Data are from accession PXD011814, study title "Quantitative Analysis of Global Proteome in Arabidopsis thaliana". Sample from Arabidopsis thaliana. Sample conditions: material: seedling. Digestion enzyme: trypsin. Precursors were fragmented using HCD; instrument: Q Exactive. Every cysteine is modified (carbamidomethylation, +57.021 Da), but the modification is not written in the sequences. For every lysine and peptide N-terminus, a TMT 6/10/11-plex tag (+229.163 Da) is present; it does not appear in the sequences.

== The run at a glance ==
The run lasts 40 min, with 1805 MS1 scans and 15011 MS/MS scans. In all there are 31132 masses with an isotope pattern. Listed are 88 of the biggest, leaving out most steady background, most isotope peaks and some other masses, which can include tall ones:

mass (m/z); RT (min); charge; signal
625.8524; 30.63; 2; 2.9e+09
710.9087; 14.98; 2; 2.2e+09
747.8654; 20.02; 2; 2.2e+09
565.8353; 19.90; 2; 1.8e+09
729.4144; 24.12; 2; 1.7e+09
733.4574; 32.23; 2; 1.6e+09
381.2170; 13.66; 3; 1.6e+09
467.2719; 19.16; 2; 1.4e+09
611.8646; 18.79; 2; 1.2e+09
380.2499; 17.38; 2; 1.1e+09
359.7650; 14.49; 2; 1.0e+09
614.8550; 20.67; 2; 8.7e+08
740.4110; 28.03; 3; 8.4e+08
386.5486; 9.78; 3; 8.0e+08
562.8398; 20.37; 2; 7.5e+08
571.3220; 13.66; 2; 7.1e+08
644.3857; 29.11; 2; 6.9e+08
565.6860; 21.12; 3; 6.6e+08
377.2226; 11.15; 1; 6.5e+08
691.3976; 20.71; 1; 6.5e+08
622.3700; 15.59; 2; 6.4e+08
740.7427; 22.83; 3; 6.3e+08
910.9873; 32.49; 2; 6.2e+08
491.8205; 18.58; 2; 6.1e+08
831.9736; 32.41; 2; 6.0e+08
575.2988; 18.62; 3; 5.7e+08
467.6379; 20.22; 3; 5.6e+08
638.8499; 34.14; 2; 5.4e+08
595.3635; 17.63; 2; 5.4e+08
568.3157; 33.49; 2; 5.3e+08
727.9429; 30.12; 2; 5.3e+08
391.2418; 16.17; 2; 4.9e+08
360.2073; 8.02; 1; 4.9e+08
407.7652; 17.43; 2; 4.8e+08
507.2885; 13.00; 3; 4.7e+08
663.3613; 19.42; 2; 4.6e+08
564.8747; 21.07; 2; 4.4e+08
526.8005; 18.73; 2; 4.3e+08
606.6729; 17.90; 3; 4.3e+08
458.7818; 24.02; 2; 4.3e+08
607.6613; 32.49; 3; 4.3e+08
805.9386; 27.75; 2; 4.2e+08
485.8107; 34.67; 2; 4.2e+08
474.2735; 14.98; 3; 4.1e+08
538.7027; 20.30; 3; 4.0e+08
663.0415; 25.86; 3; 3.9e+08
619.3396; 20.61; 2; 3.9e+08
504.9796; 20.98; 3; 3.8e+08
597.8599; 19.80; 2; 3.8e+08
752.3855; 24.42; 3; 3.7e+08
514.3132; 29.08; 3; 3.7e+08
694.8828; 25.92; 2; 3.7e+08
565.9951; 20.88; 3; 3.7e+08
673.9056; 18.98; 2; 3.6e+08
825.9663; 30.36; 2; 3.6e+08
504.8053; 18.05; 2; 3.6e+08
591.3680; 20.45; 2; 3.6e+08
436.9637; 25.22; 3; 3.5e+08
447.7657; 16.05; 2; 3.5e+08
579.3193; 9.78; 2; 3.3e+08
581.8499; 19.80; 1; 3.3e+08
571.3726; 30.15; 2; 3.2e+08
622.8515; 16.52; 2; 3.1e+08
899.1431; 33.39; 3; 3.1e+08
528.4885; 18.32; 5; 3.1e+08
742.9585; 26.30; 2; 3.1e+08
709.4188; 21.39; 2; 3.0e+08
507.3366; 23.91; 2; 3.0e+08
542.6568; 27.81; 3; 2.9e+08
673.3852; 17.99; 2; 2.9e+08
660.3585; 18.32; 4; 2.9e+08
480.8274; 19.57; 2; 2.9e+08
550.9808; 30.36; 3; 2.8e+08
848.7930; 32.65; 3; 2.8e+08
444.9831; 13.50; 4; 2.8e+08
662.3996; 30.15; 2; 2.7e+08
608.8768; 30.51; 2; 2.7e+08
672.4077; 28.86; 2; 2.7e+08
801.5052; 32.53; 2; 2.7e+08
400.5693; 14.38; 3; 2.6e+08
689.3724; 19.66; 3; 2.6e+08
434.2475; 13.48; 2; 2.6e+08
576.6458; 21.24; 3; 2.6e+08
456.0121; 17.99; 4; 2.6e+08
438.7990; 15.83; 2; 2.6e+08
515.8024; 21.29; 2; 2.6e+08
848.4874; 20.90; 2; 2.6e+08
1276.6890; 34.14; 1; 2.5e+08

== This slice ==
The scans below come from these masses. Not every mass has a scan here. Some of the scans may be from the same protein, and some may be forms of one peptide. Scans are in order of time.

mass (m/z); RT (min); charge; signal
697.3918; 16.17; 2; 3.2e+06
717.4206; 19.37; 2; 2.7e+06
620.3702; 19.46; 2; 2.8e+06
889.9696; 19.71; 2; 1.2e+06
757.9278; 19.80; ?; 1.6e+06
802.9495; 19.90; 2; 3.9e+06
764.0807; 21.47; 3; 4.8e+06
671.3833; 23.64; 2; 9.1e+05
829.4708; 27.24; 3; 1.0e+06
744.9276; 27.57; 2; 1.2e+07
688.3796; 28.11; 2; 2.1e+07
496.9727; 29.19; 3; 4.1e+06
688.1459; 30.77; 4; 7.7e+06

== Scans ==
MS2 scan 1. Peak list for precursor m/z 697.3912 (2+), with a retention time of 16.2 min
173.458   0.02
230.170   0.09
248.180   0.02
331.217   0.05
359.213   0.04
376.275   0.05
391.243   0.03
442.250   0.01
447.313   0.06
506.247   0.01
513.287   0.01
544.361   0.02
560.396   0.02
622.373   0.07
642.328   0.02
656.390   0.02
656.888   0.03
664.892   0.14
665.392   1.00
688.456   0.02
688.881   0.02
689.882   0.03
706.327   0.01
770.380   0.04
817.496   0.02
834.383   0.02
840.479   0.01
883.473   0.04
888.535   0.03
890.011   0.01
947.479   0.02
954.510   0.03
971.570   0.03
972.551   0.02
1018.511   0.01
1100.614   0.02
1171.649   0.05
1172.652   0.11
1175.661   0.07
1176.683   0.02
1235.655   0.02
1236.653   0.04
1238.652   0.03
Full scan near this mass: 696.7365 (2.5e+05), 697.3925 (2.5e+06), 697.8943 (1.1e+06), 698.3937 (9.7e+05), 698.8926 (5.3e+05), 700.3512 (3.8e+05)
Explained peaks:
| m/z | ion |
|---|---|
| 230.170 | whole tag |
| 331.217 | a1 |
| 359.213 | b1 |
| 376.275 | y1 |
| 442.250 | b2-CH4SO |
| 447.313 | y2 |
| 506.247 | b2 |
| 513.287 | b3-CH4SO |
| 560.396 | y3 |
| 642.328 | b4-CH4SO |
| 665.392 | parent-CH4SO²⁺ |
| 688.456 | y4 |
| 688.881 | parent-NH3²⁺ |
| 706.327 | b4 |
| 817.496 | y5 |
| 834.383 | b5 |
| 883.473 | b6-CH4SO |
| 888.535 | y6 |
| 954.510 | b7-CH4SO |
| 971.570 | y7-CH4SO |
| 1018.511 | b7 |
Ranking:
* EM(ox)AEQIAK | high, 99%

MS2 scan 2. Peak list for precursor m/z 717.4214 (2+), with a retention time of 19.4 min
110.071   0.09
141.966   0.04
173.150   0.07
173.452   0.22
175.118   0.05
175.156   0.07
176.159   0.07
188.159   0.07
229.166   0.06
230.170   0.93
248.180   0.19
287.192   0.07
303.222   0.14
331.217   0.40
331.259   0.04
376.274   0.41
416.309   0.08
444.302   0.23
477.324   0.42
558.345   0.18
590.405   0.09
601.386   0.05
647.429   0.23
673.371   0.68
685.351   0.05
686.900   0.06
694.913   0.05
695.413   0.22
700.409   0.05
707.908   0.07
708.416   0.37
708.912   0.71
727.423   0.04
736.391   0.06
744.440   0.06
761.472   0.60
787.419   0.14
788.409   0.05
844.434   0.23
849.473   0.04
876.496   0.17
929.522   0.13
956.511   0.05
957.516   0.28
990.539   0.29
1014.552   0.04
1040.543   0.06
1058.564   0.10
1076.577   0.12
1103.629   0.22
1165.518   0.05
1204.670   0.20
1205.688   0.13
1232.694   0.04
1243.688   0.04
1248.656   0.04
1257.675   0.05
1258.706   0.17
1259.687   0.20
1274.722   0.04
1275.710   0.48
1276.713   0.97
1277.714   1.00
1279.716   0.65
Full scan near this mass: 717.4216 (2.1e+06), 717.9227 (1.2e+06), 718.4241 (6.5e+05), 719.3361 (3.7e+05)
Explained peaks:
| m/z | ion |
|---|---|
| 230.170 | whole tag |
| 303.222 | a1 |
| 331.217 | b1 |
| 376.274 | y1 |
| 416.309 | a2 |
| 444.302 | b2 |
| 477.324 | y2 |
| 558.345 | b3 |
| 590.405 | y3 |
| 647.429 | y4 |
| 673.371 | b4 |
| 708.416 | parent-H2O²⁺ |
| 708.912 | parent-NH3²⁺ |
| 744.440 | y5-NH3 |
| 761.472 | y5 |
| 787.419 | b5 |
| 844.434 | b6 |
| 876.496 | y6 |
| 929.522 | a7 |
| 957.516 | b7 |
| 990.539 | y7 |
| 1040.543 | b8-H2O |
| 1058.564 | b8 |
| 1103.629 | y8 |
Ranking:
* TLNDNGITK | high, 99%

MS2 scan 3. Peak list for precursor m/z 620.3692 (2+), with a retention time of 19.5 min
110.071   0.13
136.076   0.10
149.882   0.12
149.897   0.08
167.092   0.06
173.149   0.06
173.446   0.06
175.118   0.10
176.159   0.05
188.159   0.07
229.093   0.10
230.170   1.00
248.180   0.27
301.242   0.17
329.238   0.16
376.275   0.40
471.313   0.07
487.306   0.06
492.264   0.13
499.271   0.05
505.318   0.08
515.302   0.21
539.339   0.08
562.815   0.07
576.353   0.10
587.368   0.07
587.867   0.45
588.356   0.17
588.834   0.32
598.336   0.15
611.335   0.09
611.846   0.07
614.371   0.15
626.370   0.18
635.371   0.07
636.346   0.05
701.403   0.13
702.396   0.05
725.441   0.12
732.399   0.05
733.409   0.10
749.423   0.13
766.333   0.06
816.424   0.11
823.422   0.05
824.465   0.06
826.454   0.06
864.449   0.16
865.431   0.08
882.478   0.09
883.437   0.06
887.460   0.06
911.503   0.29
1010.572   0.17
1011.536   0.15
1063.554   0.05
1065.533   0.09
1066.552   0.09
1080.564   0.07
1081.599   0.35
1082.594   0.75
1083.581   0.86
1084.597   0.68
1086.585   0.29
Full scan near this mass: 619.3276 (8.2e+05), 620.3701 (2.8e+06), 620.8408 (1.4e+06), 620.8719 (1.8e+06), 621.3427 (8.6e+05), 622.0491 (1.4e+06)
Explained peaks:
| m/z | ion |
|---|---|
| 136.076 | Imm-Y |
| 230.170 | whole tag |
| 301.242 | a1 |
| 329.238 | b1 |
| 376.275 | y1 |
| 487.306 | a3 |
| 515.302 | b3 |
| 539.339 | y2 |
| 614.371 | b4 |
| 626.370 | y3 |
| 701.403 | b5 |
| 725.441 | y4 |
| 911.503 | y6 |
Ranking:
* VGEVSYK | high, 98%

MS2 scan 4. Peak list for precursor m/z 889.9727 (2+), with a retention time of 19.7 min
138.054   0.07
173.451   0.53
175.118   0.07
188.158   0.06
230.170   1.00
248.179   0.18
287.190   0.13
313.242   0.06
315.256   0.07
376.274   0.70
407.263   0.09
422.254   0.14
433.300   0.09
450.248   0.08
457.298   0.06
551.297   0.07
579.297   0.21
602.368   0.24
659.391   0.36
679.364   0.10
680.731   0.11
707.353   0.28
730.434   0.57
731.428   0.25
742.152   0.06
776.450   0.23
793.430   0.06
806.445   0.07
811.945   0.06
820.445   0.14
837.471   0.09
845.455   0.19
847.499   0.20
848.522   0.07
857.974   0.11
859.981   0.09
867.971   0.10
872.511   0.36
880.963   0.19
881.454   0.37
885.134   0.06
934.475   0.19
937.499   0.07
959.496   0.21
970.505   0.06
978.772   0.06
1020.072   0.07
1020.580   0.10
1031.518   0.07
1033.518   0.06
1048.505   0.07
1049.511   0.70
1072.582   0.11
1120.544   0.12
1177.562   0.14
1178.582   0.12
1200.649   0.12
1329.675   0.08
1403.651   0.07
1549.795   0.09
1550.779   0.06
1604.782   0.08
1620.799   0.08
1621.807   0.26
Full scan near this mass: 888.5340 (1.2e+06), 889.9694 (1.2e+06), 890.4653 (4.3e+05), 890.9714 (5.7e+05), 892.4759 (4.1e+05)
Explained peaks:
| m/z | ion |
|---|---|
| 230.170 | whole tag |
| 287.190 | b1 |
| 376.274 | y1 |
| 422.254 | a2 |
| 450.248 | b2 |
| 551.297 | a3 |
| 579.297 | b3 |
| 602.368 | y3 |
| 659.391 | y4 |
| 679.364 | a4 |
| 707.353 | b4 |
| 730.434 | y5 |
| 820.445 | b5 |
| 845.455 | y6 |
| 880.963 | parent-H2O²⁺ |
| 881.454 | parent-NH3²⁺ |
| 934.475 | b6 |
| 959.496 | y7 |
| 1049.511 | b7 |
| 1072.582 | y8 |
| 1120.544 | b8 |
| 1177.562 | b9 |
| 1200.649 | y9 |
| 1329.675 | y10 |
| 1403.651 | b11 |
Ranking:
* GYEQLNDAGPEK | high, 99%

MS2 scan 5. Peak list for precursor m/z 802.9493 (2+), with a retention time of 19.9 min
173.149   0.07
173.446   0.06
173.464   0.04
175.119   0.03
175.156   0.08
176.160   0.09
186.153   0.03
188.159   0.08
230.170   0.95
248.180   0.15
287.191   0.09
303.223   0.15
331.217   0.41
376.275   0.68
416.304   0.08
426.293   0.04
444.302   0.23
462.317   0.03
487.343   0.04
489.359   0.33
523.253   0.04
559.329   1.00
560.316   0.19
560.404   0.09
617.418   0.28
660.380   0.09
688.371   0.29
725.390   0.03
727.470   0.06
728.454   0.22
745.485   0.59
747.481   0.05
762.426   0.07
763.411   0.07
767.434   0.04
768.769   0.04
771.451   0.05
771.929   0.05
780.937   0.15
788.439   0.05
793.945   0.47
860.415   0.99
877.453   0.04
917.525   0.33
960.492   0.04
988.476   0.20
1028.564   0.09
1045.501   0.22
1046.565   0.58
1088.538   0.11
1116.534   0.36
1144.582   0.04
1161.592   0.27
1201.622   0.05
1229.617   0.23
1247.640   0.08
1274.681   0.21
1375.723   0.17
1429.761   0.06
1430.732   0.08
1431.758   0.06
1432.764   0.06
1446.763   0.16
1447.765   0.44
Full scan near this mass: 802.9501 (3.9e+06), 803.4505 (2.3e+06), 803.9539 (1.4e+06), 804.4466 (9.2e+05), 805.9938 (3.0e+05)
Explained peaks:
| m/z | ion |
|---|---|
| 230.170 | whole tag |
| 303.223 | a1 |
| 331.217 | b1 |
| 376.275 | y1 |
| 416.304 | a2 |
| 426.293 | b2-H2O |
| 444.302 | b2 |
| 489.359 | y2 |
| 559.329 | b3 |
| 617.418 | y4 |
| 660.380 | a4 |
| 688.371 | b4 |
| 728.454 | y5-NH3 |
| 793.945 | parent-H2O²⁺ |
| 860.415 | b6 |
| 917.525 | y7 |
| 988.476 | b7 |
| 1028.564 | y8-H2O |
| 1045.501 | b8 |
| 1046.565 | y8 |
| 1088.538 | a9 |
| 1116.534 | b9 |
| 1161.592 | y9 |
| 1201.622 | a10 |
| 1229.617 | b10 |
| 1274.681 | y10 |
Ranking:
* TLDEGDQGALK | high, 99%

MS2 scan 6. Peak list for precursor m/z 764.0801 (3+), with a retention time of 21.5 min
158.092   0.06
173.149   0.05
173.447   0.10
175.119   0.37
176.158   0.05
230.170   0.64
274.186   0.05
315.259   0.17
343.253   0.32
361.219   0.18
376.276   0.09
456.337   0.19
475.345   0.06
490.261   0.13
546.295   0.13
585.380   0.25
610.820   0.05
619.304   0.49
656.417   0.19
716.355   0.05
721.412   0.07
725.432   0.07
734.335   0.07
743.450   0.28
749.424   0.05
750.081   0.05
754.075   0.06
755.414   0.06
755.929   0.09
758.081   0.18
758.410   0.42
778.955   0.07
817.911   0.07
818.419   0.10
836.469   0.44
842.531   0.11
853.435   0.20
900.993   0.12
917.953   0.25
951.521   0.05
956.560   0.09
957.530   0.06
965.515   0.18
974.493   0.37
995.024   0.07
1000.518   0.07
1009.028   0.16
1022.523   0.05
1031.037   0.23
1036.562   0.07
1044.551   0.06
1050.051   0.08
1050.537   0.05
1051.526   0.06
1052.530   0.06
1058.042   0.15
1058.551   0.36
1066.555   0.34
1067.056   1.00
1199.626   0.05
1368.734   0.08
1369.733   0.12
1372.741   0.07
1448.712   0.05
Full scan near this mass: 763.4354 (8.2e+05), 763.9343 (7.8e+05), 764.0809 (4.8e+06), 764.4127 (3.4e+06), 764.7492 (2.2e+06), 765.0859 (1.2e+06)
Explained peaks:
| m/z | ion |
|---|---|
| 158.092 | y1-NH3 |
| 175.119 | y1 |
| 230.170 | whole tag |
| 274.186 | y2 |
| 315.259 | a1 |
| 343.253 | b1 |
| 361.219 | y3 |
| 456.337 | b2 |
| 490.261 | y4 |
| 546.295 | y7²⁺ |
| 585.380 | b3 |
| 610.820 | y8²⁺ |
| 619.304 | y5 |
| 656.417 | b4 |
| 716.355 | y10-NH3²⁺ |
| 725.432 | b5-H2O |
| 734.335 | y6 |
| 743.450 | b5 |
| 758.081 | parent-H2O³⁺ |
| 758.410 | parent-NH3³⁺ |
| 778.955 | b10²⁺ |
| 817.911 | y12²⁺ |
| 818.419 | y12²⁺+i |
| 836.469 | b11²⁺ |
| 853.435 | y13²⁺ |
| 900.993 | b12²⁺ |
| 917.953 | y14²⁺ |
| 956.560 | b7 |
| 965.515 | b13²⁺ |
| 974.493 | y15²⁺ |
| 1000.518 | b14-NH3²⁺ |
| 1009.028 | b14²⁺ |
| 1050.051 | b15-NH3²⁺ |
| 1058.551 | b15²⁺ |
| 1448.712 | y10 |
Ranking:
* LLEASVNNEKDEESVR | high, 99%

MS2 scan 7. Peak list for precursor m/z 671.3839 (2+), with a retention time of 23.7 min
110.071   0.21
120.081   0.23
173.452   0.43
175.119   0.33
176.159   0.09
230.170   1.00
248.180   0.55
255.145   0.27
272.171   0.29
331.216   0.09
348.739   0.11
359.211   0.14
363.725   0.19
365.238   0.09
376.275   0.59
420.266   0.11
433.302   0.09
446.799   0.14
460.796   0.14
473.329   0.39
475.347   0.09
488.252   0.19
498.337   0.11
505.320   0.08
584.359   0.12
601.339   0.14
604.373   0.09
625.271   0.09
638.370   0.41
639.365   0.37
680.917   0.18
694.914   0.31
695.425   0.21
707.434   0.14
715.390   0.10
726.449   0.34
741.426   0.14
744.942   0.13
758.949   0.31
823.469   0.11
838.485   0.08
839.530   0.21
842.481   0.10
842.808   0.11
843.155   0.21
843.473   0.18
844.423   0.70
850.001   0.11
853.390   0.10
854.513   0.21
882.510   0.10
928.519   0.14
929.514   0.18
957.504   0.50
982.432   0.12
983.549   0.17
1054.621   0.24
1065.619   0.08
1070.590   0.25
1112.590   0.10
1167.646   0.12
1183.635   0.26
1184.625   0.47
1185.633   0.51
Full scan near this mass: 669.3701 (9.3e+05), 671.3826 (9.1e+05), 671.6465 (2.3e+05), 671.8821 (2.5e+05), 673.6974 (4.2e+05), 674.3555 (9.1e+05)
Explained peaks:
| m/z | ion |
|---|---|
| 175.119 | y1 |
| 230.170 | whole tag |
| 255.145 | y2-NH3 |
| 272.171 | y2 |
| 331.216 | a1 |
| 359.211 | b1 |
| 488.252 | b2 |
| 498.337 | y4 |
| 601.339 | b3 |
| 715.390 | b5 |
| 741.426 | y7 |
| 844.423 | b6 |
| 854.513 | y8 |
| 929.514 | a7 |
| 957.504 | b7 |
| 983.549 | y9 |
| 1070.590 | b8 |
| 1167.646 | b9 |
Ranking:
* EELGGEIIPR | high, 99%

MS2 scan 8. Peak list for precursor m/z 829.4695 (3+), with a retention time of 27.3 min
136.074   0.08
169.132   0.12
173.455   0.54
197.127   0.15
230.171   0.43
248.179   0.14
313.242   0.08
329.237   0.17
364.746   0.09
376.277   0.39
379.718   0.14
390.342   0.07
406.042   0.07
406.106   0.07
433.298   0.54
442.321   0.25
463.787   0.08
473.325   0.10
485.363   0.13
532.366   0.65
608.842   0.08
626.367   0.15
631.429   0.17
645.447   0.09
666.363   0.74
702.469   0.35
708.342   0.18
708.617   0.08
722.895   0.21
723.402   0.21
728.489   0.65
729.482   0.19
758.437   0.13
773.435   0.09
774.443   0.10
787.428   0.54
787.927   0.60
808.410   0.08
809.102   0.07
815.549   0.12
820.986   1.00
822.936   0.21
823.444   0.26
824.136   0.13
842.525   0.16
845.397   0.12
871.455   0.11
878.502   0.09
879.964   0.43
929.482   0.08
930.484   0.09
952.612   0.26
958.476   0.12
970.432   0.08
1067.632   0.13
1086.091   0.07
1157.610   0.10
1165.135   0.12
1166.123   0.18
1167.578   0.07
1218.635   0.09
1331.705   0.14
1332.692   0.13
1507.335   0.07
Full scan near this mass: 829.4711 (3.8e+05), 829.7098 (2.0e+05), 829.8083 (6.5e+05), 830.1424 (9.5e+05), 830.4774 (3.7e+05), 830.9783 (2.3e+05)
Explained peaks:
| m/z | ion |
|---|---|
| 136.074 | Imm-Y |
| 169.132 | PV-CO internal |
| 197.127 | PV internal |
| 230.171 | whole tag |
| 364.746 | y5²⁺ |
| 376.277 | y1 |
| 379.718 | b5²⁺ |
| 433.298 | y2 |
| 532.366 | y3 |
| 608.842 | b9²⁺ |
| 631.429 | y4 |
| 666.363 | b10²⁺ |
| 722.895 | b11²⁺ |
| 723.402 | b11²⁺+i |
| 728.489 | y5 |
| 758.437 | b5 |
| 787.428 | b12²⁺ |
| 787.927 | b12²⁺+i |
| 822.936 | b13²⁺ |
| 823.444 | b13²⁺+i |
| 842.525 | y6 |
| 871.455 | b14-NH3²⁺ |
| 879.964 | b14²⁺ |
| 1331.705 | b10 |
Ranking:
* SIGRDPVYVDLEANPVVGK | high, 99%

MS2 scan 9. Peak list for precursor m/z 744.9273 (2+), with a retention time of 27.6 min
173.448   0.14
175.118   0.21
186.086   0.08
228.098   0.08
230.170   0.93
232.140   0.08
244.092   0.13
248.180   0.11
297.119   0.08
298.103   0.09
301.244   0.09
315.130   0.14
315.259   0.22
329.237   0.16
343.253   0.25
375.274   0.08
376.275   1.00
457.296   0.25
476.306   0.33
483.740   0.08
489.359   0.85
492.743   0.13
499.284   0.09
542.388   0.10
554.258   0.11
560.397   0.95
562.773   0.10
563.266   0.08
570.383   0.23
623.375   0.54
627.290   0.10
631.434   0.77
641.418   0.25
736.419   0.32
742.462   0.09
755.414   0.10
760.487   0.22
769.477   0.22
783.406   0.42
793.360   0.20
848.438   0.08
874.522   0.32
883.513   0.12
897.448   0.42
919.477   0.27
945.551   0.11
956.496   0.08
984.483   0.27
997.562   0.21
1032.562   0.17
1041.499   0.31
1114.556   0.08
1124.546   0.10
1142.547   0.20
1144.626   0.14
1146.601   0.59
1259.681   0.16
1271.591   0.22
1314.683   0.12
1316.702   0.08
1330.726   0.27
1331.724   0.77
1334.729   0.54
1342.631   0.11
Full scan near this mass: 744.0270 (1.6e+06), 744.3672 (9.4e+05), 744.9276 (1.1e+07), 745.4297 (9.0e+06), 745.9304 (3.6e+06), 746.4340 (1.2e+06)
Explained peaks:
| m/z | ion |
|---|---|
| 175.118 | y1 |
| 230.170 | whole tag |
| 232.140 | y2 |
| 315.259 | a1 |
| 343.253 | b1 |
| 457.296 | b2 |
| 542.388 | a3 |
| 570.383 | b3 |
| 641.418 | b4 |
| 736.419 | parent-NH3²⁺ |
| 769.477 | b5 |
| 848.438 | y7 |
| 883.513 | b6 |
| 919.477 | y8 |
| 997.562 | b7 |
| 1032.562 | y9 |
| 1144.626 | b8 |
| 1146.601 | y10 |
Ranking:
* INLAQNNFLGR | high, 99%

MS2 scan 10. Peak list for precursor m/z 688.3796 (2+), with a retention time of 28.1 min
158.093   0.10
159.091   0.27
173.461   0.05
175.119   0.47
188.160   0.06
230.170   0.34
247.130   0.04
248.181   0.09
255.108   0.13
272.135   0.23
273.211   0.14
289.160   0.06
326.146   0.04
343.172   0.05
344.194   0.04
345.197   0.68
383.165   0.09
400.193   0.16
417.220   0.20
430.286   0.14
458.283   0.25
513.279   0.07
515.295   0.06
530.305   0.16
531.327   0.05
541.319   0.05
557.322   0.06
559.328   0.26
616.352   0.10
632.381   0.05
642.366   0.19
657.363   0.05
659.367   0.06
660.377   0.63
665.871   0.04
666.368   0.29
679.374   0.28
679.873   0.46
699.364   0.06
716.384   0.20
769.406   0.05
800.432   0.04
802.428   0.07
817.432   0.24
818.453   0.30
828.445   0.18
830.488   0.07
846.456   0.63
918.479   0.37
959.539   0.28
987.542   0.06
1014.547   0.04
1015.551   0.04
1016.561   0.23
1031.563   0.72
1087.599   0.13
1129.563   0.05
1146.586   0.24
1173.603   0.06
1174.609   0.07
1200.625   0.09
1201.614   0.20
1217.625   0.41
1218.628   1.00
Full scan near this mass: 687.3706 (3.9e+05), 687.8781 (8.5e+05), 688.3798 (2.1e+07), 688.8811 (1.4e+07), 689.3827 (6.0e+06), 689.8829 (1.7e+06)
Explained peaks:
| m/z | ion |
|---|---|
| 158.093 | y1-NH3 |
| 159.091 | Imm-W |
| 175.119 | y1 |
| 230.170 | whole tag |
| 272.135 | y2-NH3 |
| 289.160 | y2 |
| 343.172 | y3-NH3 |
| 345.197 | b1 |
| 400.193 | y4-NH3 |
| 417.220 | y4 |
| 430.286 | a2 |
| 458.283 | b2 |
| 513.279 | y5-NH3 |
| 530.305 | y5 |
| 541.319 | b3-H2O |
| 559.328 | b3 |
| 632.381 | a4 |
| 642.366 | b4-H2O |
| 660.377 | b4 |
| 679.374 | parent-H2O²⁺ |
| 679.873 | parent-NH3²⁺ |
| 699.364 | y6-NH3 |
| 716.384 | y6 |
| 817.432 | y7 |
| 828.445 | b5-H2O |
| 846.456 | b5 |
| 918.479 | y8 |
| 959.539 | b6 |
| 1016.561 | b7 |
| 1031.563 | y9 |
| 1087.599 | b8 |
Ranking:
* DLTTWIGANR | high, 99%

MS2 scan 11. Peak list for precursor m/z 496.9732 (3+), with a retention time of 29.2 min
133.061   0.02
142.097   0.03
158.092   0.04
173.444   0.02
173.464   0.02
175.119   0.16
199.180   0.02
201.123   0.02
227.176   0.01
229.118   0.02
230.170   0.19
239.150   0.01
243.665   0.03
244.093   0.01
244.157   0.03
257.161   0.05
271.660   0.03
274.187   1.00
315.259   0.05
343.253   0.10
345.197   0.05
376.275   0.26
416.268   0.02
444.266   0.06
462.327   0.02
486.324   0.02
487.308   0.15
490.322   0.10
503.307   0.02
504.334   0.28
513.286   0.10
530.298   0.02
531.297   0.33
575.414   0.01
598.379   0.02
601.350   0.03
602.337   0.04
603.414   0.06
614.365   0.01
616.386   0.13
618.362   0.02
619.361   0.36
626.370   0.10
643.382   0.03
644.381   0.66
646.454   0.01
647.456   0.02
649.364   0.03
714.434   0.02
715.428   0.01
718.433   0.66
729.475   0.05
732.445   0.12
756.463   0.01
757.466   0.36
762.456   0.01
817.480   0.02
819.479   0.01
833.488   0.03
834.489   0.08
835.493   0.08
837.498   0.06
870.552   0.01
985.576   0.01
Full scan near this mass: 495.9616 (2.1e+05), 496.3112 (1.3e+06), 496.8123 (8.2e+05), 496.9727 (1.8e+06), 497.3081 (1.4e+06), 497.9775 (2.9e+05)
Explained peaks:
| m/z | ion |
|---|---|
| 199.180 | LL-CO internal |
| 201.123 | SL internal |
| 227.176 | LL internal |
| 229.118 | LD internal |
| 230.170 | whole tag |
| 244.093 | DQ internal |
| 244.157 | y2-NH3²⁺ |
| 345.197 | b1 |
| 376.275 | y1 |
| 416.268 | a2 |
| 444.266 | b2 |
| 486.324 | y2-H2O |
| 487.308 | y2-NH3 |
| 503.307 | a3 |
| 504.334 | y2 |
| 513.286 | b3-H2O |
| 531.297 | b3 |
| 601.350 | y3-H2O |
| 602.337 | y3-NH3 |
| 616.386 | a4 |
| 619.361 | y3 |
| 626.370 | b4-H2O |
| 644.381 | b4 |
| 714.434 | y4-H2O |
| 729.475 | a5 |
| 732.445 | y4 |
| 757.466 | b5 |
| 870.552 | b6 |
| 985.576 | b7 |
Ranking:
* DVSLLLDQK | high, 99%

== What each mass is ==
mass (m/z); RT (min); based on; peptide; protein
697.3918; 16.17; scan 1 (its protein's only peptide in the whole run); EM(ox)AEQIAK; AKR2A (rests on one peptide)
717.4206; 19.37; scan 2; TLNDNGITK; GWD1
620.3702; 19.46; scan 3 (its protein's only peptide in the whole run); VGEVSYK; At1g67360 (rests on one peptide)
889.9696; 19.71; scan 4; GYEQLNDAGPEK; GWD1
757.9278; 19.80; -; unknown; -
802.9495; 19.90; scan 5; TLDEGDQGALK; GWD1
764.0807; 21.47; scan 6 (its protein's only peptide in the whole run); LLEASVNNEKDEESVR; LRR-RLK (rests on one peptide)
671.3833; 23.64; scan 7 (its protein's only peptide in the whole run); EELGGEIIPR; DDB1B (rests on one peptide)
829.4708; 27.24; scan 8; SIGRDPVYVDLEANPVVGK; hypothetical protein (A0A7G2DVQ6)
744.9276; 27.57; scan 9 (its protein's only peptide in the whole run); INLAQNNFLGR; At5g16590 (rests on one peptide)
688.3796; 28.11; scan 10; DLTTWIGANR; Ribosomal RNA small subunit methyltransferase G (A0A178W200)
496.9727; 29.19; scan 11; DVSLLLDQK; hypothetical protein (A0A7G2DVQ6)
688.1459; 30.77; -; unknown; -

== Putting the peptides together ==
- Scans 2, 4 and 5: 3 peptides of Alpha-glucan water dikinase 1, chloroplastic (GWD1, Q9SAC6). These scans cover residues 662-670, 809-820 and 1146-1156 of its 1399 residues.
- Scans 8 and 11: 2 peptides of hypothetical protein (AT9943_LOCUS3190, A0A7G2DVQ6). These scans cover residues 128-136 and 167-185 of its 320 residues.